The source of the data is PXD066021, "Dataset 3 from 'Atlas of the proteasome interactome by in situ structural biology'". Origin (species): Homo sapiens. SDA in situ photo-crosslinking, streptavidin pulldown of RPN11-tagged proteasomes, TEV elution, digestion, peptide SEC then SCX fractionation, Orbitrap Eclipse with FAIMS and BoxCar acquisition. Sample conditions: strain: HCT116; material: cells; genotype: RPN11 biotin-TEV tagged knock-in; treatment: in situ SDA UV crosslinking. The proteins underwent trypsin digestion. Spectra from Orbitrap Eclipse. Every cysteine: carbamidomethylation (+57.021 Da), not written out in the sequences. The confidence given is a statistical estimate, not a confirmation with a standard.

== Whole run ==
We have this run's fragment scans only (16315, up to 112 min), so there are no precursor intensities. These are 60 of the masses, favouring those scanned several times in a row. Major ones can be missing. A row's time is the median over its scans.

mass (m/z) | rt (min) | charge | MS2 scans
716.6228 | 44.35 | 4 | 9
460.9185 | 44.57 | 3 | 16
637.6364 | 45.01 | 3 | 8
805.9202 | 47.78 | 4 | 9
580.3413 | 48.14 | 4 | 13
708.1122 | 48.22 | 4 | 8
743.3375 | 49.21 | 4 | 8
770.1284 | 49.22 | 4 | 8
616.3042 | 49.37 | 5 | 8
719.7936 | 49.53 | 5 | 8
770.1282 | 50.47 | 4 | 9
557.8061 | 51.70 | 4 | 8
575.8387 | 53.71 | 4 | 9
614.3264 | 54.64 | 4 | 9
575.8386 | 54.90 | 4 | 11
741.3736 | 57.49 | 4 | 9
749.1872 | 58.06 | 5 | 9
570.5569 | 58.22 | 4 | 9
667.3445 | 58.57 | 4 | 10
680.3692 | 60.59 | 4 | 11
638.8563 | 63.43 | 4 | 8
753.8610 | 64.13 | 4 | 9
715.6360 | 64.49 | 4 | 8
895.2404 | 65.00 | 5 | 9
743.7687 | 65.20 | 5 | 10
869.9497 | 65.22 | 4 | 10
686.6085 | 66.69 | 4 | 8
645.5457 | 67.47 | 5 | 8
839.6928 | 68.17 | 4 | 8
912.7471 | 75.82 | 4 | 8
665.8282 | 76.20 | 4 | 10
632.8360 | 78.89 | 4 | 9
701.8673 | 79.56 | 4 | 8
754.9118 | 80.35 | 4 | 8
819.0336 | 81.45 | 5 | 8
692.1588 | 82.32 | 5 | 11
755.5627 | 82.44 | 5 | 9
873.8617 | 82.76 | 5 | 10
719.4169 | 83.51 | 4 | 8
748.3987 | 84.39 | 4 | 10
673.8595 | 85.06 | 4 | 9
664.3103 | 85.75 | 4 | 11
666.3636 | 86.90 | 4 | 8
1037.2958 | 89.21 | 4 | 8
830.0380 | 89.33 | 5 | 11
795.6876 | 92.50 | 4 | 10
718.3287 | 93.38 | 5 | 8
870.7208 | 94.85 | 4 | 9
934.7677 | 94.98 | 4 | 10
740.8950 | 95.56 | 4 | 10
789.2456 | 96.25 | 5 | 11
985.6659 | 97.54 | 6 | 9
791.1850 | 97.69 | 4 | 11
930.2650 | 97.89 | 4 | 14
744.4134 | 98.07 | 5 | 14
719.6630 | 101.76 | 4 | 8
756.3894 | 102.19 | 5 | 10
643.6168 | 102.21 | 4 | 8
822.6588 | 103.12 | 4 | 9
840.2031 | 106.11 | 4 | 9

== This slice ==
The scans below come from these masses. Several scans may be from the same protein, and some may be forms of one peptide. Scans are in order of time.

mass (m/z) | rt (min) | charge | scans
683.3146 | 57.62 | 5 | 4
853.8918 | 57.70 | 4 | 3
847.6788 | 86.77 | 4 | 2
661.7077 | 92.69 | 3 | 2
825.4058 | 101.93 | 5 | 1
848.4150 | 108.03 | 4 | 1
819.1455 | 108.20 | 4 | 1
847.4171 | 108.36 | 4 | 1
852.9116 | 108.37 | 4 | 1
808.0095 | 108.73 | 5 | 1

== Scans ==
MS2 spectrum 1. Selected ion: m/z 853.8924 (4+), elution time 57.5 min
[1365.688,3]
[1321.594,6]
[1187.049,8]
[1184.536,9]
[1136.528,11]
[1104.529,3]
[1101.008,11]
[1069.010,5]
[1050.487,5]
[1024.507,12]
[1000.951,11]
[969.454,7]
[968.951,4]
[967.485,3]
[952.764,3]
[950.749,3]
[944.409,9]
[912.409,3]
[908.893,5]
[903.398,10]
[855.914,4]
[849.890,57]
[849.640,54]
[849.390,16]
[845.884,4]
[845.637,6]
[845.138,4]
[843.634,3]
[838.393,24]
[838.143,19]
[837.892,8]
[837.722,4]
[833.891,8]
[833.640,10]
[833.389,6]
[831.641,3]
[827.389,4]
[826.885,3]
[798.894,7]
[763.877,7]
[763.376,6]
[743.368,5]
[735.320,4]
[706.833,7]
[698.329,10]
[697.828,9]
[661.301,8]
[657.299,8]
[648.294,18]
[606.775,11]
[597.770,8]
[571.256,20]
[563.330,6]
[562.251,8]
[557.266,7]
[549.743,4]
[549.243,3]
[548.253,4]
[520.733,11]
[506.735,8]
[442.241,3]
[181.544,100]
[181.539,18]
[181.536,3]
Top candidate: DAVRN[+0.9840]SVCHTATVIANSFM[+15.9949]HCGTTSDQFLR - 98%
From: 26S proteasome non-ATPase regulatory subunit 1 (PSMD1, Q99460)
Peak identities:
442.24  b4
520.73  b9(2+)
557.27  b5
562.25  b10-H2O(2+)
563.33  y4
571.26  b10(2+)
597.77  b11-H2O(2+)
606.78  b11(2+)
648.29  b12-H2O(2+)
657.30  b12(2+)
661.30  y11(2+)
697.83  b13-H2O(2+)
698.33  b13-H2O(2+) M+1
706.83  b13(2+)
743.37  b7
763.38  b14(2+)
763.88  b14(2+) M+1
798.89  b15(2+)
837.89  precursor-CH4SO(4+)
838.14  precursor-CH4SO(4+) M+1
838.39  precursor-CH4SO(4+) M+2
849.39  precursor-H2O(4+)
849.64  precursor-NH3(4+)
849.89  precursor-NH3(4+) M+1
855.91  b16(2+)
903.40  b8
908.89  y15(2+)
912.41  b25(3+)
944.41  y16(2+)
950.75  b26(3+)
952.76  y25(3+)
967.49  y8
968.95  y17-CH4SO(2+)
969.45  y17-CH4SO(2+) M+1
1000.95  y17(2+)
1024.51  y9
1050.49  y18(2+)
1069.01  y19-CH4SO(2+)
1101.01  y19(2+)
1104.53  y20-CH4SO(2+)
1136.53  y20(2+)
1184.54  y10
1187.05  y21(2+)
1321.59  y11

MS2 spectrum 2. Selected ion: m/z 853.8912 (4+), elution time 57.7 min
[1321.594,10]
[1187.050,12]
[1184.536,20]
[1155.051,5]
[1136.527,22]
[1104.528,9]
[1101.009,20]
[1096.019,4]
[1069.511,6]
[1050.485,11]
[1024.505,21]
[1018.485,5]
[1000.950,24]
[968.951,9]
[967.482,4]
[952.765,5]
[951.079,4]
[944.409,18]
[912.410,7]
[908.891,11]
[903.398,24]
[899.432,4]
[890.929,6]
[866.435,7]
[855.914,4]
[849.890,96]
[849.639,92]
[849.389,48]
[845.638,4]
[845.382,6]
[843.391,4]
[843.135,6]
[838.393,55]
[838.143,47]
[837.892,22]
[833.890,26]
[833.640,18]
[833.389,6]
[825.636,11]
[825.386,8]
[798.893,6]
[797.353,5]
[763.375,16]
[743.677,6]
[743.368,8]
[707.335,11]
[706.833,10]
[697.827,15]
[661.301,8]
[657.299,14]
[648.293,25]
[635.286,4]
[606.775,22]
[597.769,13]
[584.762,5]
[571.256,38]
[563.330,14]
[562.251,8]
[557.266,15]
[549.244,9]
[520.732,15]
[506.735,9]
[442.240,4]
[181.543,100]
The same precursor as scan 1 and at about the same time. Recurring here: scan 1's y15(2+), y16(2+), y17(2+), y18(2+), y19(2+), y20(2+), y21(2+) and y25(3+).
Top candidate: DAVRN[+0.9840]SVCHTATVIANSFM[+15.9949]HCGTTSDQFLR - 98%
From: 26S proteasome non-ATPase regulatory subunit 1 (PSMD1, Q99460)
Peak identities:
442.24  b4
520.73  b9(2+)
557.27  b5
562.25  b10-H2O(2+)
563.33  y4
571.26  b10(2+)
597.77  b11-H2O(2+)
606.78  b11(2+)
648.29  b12-H2O(2+)
657.30  b12(2+)
661.30  y11(2+)
697.83  b13-H2O(2+)
706.83  b13(2+)
707.34  b13(2+) M+1
743.37  b7
743.68  b20(3+)
763.38  b14(2+)
798.89  b15(2+)
837.89  precursor-CH4SO(4+)
838.14  precursor-CH4SO(4+) M+1
838.39  precursor-CH4SO(4+) M+2
849.39  precursor-H2O(4+)
849.64  precursor-NH3(4+)
849.89  precursor-NH3(4+) M+1
855.91  b16(2+)
866.44  y7
899.43  b17(2+)
903.40  b8
908.89  y15(2+)
912.41  b25(3+)
944.41  y16(2+)
952.77  y25(3+)
967.48  y8
968.95  y17-CH4SO(2+)
1000.95  y17(2+)
1018.49  y18-CH4SO(2+)
1024.51  y9
1050.49  y18(2+)
1101.01  y19(2+)
1104.53  y20-CH4SO(2+)
1136.53  y20(2+)
1155.05  y21-CH4SO(2+)
1184.54  y10
1187.05  y21(2+)
1321.59  y11

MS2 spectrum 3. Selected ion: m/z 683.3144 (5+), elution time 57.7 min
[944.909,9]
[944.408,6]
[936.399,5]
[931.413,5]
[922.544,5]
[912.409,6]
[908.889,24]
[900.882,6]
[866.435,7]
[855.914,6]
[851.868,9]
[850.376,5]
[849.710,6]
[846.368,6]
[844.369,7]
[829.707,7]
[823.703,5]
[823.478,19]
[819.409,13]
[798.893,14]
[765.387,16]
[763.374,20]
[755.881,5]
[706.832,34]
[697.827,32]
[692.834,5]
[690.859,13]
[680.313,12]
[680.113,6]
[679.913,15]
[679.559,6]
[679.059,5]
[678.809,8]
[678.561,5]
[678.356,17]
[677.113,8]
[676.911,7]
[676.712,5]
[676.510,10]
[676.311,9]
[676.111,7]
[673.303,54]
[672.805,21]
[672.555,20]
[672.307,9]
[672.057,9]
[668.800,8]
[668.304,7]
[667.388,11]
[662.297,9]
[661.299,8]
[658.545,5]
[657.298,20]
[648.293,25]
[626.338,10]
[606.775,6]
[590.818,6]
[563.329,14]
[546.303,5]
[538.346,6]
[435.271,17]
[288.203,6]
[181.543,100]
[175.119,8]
The same neutral mass as scan 2, in a different charge state and at about the same time. Recurring here: that scan's b15(2+), b16(2+), b25(3+), y4, y7, y11(2+), y15(2+) and y16(2+).
Top candidate: DAVRN[+0.9840]SVCHTATVIANSFM[+15.9949]HCGTTSDQFLR - 75%
From: 26S proteasome non-ATPase regulatory subunit 1 (PSMD1, Q99460), if the peptide is right
Peak identities:
175.12  y1
288.20  y2
435.27  y3
546.30  y4-NH3
563.33  y4
606.78  b11(2+)
648.29  b12-H2O(2+)
657.30  b12(2+)
661.30  y11(2+)
678.36  y5
679.91  precursor-NH3(5+)
680.11  precursor-NH3(5+) M+1
680.31  precursor-NH3(5+) M+2
697.83  b13-H2O(2+)
706.83  b13(2+)
763.37  b14(2+)
765.39  y6
798.89  b15(2+)
849.71  b23(3+)
851.87  y14(2+)
855.91  b16(2+)
866.44  y7
908.89  y15(2+)
912.41  b25(3+)
944.41  y16(2+)
944.91  y16(2+) M+1

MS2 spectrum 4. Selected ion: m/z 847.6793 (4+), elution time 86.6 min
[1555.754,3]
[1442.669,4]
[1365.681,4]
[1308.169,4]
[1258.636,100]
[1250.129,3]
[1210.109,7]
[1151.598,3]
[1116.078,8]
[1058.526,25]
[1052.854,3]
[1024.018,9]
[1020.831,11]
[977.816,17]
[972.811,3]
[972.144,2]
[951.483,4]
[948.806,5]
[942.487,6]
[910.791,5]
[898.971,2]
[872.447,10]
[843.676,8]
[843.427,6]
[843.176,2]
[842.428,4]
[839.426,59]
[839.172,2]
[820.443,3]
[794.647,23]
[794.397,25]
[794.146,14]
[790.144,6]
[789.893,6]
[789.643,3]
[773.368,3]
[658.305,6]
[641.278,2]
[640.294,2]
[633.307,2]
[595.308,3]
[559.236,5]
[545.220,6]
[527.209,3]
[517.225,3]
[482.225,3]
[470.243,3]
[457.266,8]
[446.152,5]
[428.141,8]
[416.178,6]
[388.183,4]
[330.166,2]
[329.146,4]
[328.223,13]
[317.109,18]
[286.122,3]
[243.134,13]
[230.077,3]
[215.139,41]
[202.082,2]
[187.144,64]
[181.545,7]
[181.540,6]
Top candidate: TILESNDVPGMLAYSLKLCMSLMQNKQFR - 99%
From: 26S proteasome non-ATPase regulatory subunit 1 (PSMD1, Q99460)
Peak identities:
187.14  a2
202.08  internal SN
215.14  b2
230.08  internal ND
243.13  internal LE
286.12  internal PGM
317.11  internal SND
328.22  b3
329.15  internal NDV
330.17  internal LES
416.18  internal SNDV
446.15  internal ESND
457.27  b4
470.24  internal PGMLA
633.31  y10-NH3(2+)
773.37  b7
794.15  y27(4+)
794.40  y27(4+) M+1
794.65  y27(4+) M+2
820.44  y6
839.43  y21(3+)
842.43  y13(2+)
843.18  precursor-H2O(4+)
843.43  precursor-NH3(4+)
843.68  precursor-NH3(4+) M+1
898.97  y14(2+)
910.79  y23(3+)
942.49  y15(2+)
948.81  y24(3+)
951.48  y7
977.82  y25(3+)
1020.83  y26(3+)
1024.02  y16(2+)
1058.53  y27(3+)
1116.08  y18(2+)
1151.60  y9
1210.11  y20(2+)
1250.13  y21-NH3(2+)
1258.64  y21(2+)
1308.17  y22(2+)
1365.68  y23(2+)
1442.67  y11
1555.75  y12

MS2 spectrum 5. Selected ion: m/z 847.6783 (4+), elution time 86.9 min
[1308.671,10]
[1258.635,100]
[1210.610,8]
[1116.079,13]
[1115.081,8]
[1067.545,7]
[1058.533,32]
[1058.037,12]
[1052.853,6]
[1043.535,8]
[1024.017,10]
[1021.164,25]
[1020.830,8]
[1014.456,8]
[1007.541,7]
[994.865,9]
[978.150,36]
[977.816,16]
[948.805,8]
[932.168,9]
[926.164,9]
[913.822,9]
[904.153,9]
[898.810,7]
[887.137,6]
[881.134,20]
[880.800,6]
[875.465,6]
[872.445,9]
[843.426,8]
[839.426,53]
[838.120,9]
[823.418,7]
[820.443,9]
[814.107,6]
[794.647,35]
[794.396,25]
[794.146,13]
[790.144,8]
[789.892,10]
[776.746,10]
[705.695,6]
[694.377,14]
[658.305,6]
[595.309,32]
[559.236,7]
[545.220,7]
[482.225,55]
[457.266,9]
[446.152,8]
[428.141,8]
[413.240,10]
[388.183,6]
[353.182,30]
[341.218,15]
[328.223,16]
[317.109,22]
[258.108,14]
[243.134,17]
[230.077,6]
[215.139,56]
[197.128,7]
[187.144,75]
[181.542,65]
Same precursor as scan 4 and at about the same time. The peaks in common include that scan's y18(2+), y21(2+), y21(3+), y24(3+), y25(3+), y26(3+), y27(3+) and y27(4+).
Top candidate: TILESNDVPGMLAYSLKLCMSLMQNKQFR - 90%
From: 26S proteasome non-ATPase regulatory subunit 1 (PSMD1, Q99460)
Peak identities:
187.14  a2
197.13  b2-H2O
215.14  b2
317.11  internal SND
328.22  b3
446.15  internal ESND
457.27  b4
794.15  y27(4+)
794.40  y27(4+) M+1
794.65  y27(4+) M+2
820.44  y6
839.43  y21(3+)
843.43  precursor-NH3(4+)
948.81  y24(3+)
977.82  y25(3+)
978.15  y25(3+) M+1
1020.83  y26(3+)
1021.16  y26(3+) M+1
1024.02  y16(2+)
1058.53  y27(3+)
1116.08  y18(2+)
1210.61  b22-NH3(2+)
1258.64  y21(2+)

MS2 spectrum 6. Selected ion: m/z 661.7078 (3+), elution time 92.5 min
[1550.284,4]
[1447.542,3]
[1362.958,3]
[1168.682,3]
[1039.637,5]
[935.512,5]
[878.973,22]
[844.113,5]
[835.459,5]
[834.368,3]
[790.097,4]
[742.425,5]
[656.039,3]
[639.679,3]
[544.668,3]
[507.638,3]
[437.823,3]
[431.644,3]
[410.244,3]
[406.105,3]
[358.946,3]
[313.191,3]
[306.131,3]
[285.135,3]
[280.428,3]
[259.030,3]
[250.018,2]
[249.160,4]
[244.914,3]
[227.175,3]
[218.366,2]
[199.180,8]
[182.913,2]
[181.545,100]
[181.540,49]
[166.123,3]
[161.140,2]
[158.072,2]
Top candidate: ILSGEMAIELHLQFLIR - 90%
From: 26S proteasome non-ATPase regulatory subunit 1 (PSMD1, Q99460)
Peak identities:
199.18  a2
227.18  b2
742.43  y12(2+)
835.46  y14(2+)
878.97  y15(2+)
935.51  y16(2+)
1039.64  y8
1168.68  y9

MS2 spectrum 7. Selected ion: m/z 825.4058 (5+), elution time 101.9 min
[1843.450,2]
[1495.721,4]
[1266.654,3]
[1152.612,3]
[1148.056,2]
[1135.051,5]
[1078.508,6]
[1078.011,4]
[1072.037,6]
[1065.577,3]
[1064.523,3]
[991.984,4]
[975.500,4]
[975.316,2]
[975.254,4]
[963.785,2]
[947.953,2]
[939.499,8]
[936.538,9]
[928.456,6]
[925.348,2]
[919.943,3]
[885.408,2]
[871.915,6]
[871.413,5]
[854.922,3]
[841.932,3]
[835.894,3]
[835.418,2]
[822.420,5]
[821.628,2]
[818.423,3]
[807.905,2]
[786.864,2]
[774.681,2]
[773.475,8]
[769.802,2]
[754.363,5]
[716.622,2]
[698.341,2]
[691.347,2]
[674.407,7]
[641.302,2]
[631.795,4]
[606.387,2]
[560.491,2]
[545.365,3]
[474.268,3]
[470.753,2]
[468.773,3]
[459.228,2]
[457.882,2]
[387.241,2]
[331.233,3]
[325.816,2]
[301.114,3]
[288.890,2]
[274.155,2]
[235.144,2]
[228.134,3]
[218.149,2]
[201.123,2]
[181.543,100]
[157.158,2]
Top candidate: VFYHLGAFEESLNYALGAGDLFNVNDNSEYVETIIAK - 99%
From: 26S proteasome non-ATPase regulatory subunit 1 (PSMD1, Q99460)
Peak identities:
201.12  y2-NH3
218.15  y2
301.11  internal GAGD
331.23  y3
387.24  y7(2+)
468.77  y8(2+)
474.27  internal LFNV
545.37  y5
631.80  b11-H2O(2+)
674.41  y6
691.35  y12(2+)
754.36  b13(2+)
773.48  y7
835.89  b14(2+)
854.92  y15(2+)
871.41  b15(2+)
871.92  b15(2+) M+1
919.94  y16-NH3(2+)
928.46  y16(2+)
936.54  y8
947.95  b17-NH3(2+)
991.98  b18(2+)
1064.52  b9
1065.58  y9
1078.01  b20(2+)
1078.51  b20(2+) M+1
1135.05  y21(2+)
1152.61  y10
1266.65  y11
1495.72  y13

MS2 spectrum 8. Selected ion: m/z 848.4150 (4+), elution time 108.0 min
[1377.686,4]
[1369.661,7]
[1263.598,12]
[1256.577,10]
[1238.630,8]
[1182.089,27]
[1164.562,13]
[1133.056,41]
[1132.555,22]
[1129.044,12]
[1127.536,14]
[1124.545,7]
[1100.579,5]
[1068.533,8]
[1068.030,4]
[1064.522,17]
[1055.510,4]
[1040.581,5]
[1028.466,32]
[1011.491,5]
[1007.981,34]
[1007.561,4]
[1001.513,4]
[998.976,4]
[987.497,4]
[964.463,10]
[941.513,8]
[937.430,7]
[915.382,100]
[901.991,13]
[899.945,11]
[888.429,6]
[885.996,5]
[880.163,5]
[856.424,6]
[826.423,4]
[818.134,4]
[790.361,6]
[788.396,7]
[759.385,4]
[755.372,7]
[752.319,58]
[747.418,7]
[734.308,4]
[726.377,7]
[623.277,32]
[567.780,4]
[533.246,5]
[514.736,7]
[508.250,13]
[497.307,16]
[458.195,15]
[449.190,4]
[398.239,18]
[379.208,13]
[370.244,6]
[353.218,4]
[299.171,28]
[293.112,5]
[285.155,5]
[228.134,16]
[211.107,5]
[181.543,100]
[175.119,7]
Top candidate: LNAVVNDFW[+3.9949]AEISESVDKIEVLYEDEGFR - 85%
From: 26S proteasome non-ATPase regulatory subunit 1 (PSMD1, Q99460)
Peak identities:
175.12  y1
211.11  b2-NH3
228.13  b2
285.16  internal NAV
293.11  internal YE
299.17  b3
370.24  a4
379.21  y3
398.24  b4
449.19  y7-H2O(2+)
458.20  y7(2+)
497.31  b5
508.25  y4
514.74  y8(2+)
623.28  y5
726.38  b7
734.31  y6-H2O
752.32  y6
856.42  y14(2+)
899.95  y15(2+)
915.38  y7
964.46  y16(2+)
998.98  y17-H2O(2+)
1007.98  y17(2+)
1011.49  b18(2+)
1028.47  y8
1055.51  y18-H2O(2+)
1064.52  y18(2+)
1068.03  b19(2+)
1068.53  b19(2+) M+1
1127.54  y9
1129.04  y19(2+)
1132.56  b20(2+)
1133.06  b20(2+) M+1
1164.56  y20(2+)
1182.09  b21(2+)
1238.63  b22(2+)
1256.58  y10
1263.60  b11
1369.66  y11

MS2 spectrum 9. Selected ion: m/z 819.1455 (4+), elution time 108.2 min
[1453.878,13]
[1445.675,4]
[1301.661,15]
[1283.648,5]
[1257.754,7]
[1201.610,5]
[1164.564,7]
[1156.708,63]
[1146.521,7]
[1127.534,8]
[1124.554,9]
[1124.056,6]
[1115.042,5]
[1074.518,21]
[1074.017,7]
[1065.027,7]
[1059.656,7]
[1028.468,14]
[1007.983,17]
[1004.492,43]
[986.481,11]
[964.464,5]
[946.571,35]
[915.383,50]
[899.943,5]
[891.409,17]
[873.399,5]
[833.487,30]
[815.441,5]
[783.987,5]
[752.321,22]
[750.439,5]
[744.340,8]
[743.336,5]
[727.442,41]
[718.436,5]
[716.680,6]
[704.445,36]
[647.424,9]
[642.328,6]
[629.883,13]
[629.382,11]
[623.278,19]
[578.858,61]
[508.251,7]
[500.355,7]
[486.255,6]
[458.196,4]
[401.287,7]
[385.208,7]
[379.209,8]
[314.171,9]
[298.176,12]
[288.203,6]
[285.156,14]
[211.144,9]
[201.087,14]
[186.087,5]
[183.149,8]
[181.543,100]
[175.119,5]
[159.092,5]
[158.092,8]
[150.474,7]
Compared with scan 8, this peptide measures about 117.08 Da lighter. Shared peaks include scan 8's y7, y7(2+), y8, y9, y15(2+), y16(2+), y17(2+) and y20(2+). Moved by the same mass, divided by the ion's charge: that scan's b11 to 1146.52 (b10 here), b20(2+) to 1074.02 (b19(2+) here).
Top candidate: NAVVNDFWAEISESVDKIEVLYEDEGFR - 99%
From: 26S proteasome non-ATPase regulatory subunit 1 (PSMD1, Q99460)
Peak identities:
158.09  a2
159.09  imm(W)
175.12  y1
186.09  b2
285.16  b3
314.17  internal AEI
379.21  y3
458.20  y7(2+)
486.26  internal DKIE
508.25  y4
623.28  y5
743.34  b7-NH3
752.32  y6
899.94  y15(2+)
915.38  y7
964.46  y16(2+)
1007.98  y17(2+)
1028.47  y8
1074.02  b19(2+)
1115.04  b20-NH3(2+)
1127.53  y9
1146.52  b10
1164.56  y20(2+)
1445.68  y24(2+)

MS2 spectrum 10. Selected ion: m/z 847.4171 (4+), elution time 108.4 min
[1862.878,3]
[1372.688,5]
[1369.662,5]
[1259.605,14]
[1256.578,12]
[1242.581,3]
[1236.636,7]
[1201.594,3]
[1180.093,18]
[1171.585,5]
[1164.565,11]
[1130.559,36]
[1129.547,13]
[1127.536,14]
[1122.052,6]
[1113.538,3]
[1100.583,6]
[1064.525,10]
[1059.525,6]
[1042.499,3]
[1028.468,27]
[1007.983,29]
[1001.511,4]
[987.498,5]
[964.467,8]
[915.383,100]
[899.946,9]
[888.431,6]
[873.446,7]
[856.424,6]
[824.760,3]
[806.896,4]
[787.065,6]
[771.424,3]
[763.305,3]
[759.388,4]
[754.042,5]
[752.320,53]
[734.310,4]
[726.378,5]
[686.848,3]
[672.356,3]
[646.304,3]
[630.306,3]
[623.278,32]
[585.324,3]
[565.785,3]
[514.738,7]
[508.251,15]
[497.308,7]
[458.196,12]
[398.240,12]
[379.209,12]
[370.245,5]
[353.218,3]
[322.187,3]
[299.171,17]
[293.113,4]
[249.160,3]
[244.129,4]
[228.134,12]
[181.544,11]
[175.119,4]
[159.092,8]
Compared with scan 8, the neutral mass is about 3.99 Da lighter. Shared peaks include that scan's y10, y11, y14(2+), y15(2+), y16(2+), y17(2+), y18(2+) and y20(2+). Moved by the same mass, divided by the ion's charge: that scan's b11 to 1259.61, b21(2+) to 1180.09, b22(2+) to 1236.64.
Top candidate: LNAVVNDFWAEISESVDKIEVLYEDEGFR - 99%
From: 26S proteasome non-ATPase regulatory subunit 1 (PSMD1, Q99460)
Peak identities:
159.09  imm(W)
175.12  y1
228.13  b2
244.13  internal DK
293.11  internal YE
299.17  b3
322.19  y2
370.25  a4
379.21  y3
398.24  b4
458.20  y7(2+)
497.31  b5
508.25  y4
514.74  y8(2+)
623.28  y5
726.38  b7
734.31  y6-H2O
752.32  y6
806.90  y13(2+)
856.42  y14(2+)
873.45  b8
899.95  y15(2+)
915.38  y7
964.47  y16(2+)
1007.98  y17(2+)
1028.47  y8
1042.50  b9-NH3
1059.53  b9
1064.53  y18(2+)
1113.54  b10-NH3
1122.05  b20-NH3(2+)
1127.54  y9
1129.55  precursor(3+)
1130.56  b10
1164.57  y20(2+)
1171.59  b21-NH3(2+)
1180.09  b21(2+)
1236.64  b22(2+)
1242.58  b11-NH3
1256.58  y10
1259.61  b11
1369.66  y11
1372.69  b12

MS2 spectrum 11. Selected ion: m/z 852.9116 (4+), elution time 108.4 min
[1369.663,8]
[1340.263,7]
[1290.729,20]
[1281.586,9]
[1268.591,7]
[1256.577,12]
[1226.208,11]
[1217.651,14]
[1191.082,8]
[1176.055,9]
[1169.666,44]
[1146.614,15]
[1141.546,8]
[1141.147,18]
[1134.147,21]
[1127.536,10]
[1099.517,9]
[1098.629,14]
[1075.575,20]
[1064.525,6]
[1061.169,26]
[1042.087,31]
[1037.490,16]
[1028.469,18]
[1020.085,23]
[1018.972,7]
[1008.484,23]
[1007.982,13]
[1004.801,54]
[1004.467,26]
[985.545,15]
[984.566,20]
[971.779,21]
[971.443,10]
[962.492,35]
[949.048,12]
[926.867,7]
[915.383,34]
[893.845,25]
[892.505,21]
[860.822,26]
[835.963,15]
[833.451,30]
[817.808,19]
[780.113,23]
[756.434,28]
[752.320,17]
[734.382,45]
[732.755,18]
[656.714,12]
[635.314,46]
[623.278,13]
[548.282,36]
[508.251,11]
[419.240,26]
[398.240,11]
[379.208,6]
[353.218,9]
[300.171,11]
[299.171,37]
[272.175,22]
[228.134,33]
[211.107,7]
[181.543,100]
Relative to scan 10, this peptide measures about 21.98 Da heavier. Recurring here: scan 10's y6, y7, y8, y9, y10, y11, y17(2+) and y18(2+). Moved by the same mass, divided by the ion's charge: that scan's b11 to 1281.59, b21(2+) to 1191.08.
Top candidate: LNAVVNDFWAEISESVDKIEVLYEDEGFR with a sodium ion in place of a proton (+21.982 Da) (unlocalised) - 90%
From: 26S proteasome non-ATPase regulatory subunit 1 (PSMD1, Q99460)
Peak identities:
211.11  b2-NH3
228.13  b2
299.17  b3
379.21  y3
398.24  b4
508.25  y4
623.28  y5
752.32  y6
915.38  y7
971.44  y24(3+)
971.78  y24(3+) M+1
1004.47  y25(3+)
1004.80  y25(3+) M+1
1007.98  y17(2+)
1008.48  y17(2+) M+1
1028.47  y8
1037.49  y26(3+)
1061.17  y27(3+)
1064.53  y18(2+)
1127.54  y9
1141.55  b20(2+)
1191.08  b21(2+)
1256.58  y10
1268.59  y21(2+)
1281.59  b11
1369.66  y11

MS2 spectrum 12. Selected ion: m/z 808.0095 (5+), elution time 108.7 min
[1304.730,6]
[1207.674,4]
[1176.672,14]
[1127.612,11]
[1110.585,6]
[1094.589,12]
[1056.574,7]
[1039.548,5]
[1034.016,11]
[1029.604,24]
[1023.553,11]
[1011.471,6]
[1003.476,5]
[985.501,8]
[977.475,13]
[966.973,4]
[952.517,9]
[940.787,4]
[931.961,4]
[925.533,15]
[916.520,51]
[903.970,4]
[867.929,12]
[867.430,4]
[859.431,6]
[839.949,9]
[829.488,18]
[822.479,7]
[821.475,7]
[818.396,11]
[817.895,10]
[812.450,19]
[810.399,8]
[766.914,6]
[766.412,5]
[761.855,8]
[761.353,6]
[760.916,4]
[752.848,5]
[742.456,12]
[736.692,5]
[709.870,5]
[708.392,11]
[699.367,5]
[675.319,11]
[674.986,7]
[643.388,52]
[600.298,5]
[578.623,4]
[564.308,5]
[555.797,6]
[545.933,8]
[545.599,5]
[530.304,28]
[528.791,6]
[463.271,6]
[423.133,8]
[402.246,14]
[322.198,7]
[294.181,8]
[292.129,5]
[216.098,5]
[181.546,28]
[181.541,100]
Top candidate: LVKEDNLLMAYQICFDLYESASQQFLSSVIQNLR - 99%
From: 26S proteasome non-ATPase regulatory subunit 1 (PSMD1, Q99460)
Peak identities:
216.10  internal SQ
292.13  internal YQ
322.20  y5(2+)
402.25  y3
423.13  internal CFD
463.27  b8(2+)
528.79  b9(2+)
530.30  y4
555.80  b10-NH3(2+)
564.31  b10(2+)
643.39  y5
699.37  b6
708.39  y12-NH3(2+)
709.87  b12(2+)
742.46  y6
766.41  b13(2+)
766.91  b13(2+) M+1
812.45  b7
829.49  y7
903.97  y16(2+)
916.52  y8
925.53  b8
977.48  b16(2+)
985.50  y17(2+)
1029.60  y9
1034.02  b17(2+)
1039.55  b9-NH3
1056.57  b9
1110.59  b10-NH3
1127.61  b10
1176.67  y10
1304.73  y11
Likely interfering peptide: HLEEHVDVLM[+15.9949]TSNIVQCLAAMLDTVVFK, charge 4, m/z 807.91; its peaks: y2 294.18, y7 821.48, y8 952.52, y9 1023.55, y10 1094.59, y11 1207.67

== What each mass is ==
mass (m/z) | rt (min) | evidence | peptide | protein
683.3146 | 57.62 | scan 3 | DAVRN[+0.9840]SVCHTATVIANSFM[+15.9949]HCGTTSDQFLR (uncertain) | PSMD1, if the peptide is right
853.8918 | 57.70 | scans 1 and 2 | DAVRN[+0.9840]SVCHTATVIANSFM[+15.9949]HCGTTSDQFLR | PSMD1
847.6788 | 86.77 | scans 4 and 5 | TILESNDVPGMLAYSLKLCMSLMQNKQFR | PSMD1
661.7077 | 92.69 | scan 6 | ILSGEMAIELHLQFLIR | PSMD1
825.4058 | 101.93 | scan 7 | VFYHLGAFEESLNYALGAGDLFNVNDNSEYVETIIAK | PSMD1
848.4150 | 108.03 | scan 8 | LNAVVNDFW[+3.9949]AEISESVDKIEVLYEDEGFR | PSMD1
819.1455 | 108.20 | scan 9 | NAVVNDFWAEISESVDKIEVLYEDEGFR | PSMD1
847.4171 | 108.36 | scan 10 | LNAVVNDFWAEISESVDKIEVLYEDEGFR | PSMD1
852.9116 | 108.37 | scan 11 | LNAVVNDFWAEISESVDKIEVLYEDEGFR, carrying a sodium ion in place of a proton (+21.982 Da) at an undetermined site | PSMD1
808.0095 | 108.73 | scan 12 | LVKEDNLLMAYQICFDLYESASQQFLSSVIQNLR | PSMD1

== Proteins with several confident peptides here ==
- Scans 1, 2, 4, 5, 6, 7, 8, 9, 10, 11 and 12: 7 peptides of 26S proteasome non-ATPase regulatory subunit 1 (PSMD1, Q99460). These scans cover residues 27-55, 67-103, 166-194, 236-269, 328-344 and 358-387 of its 953 residues. Scan 3 may belong here too.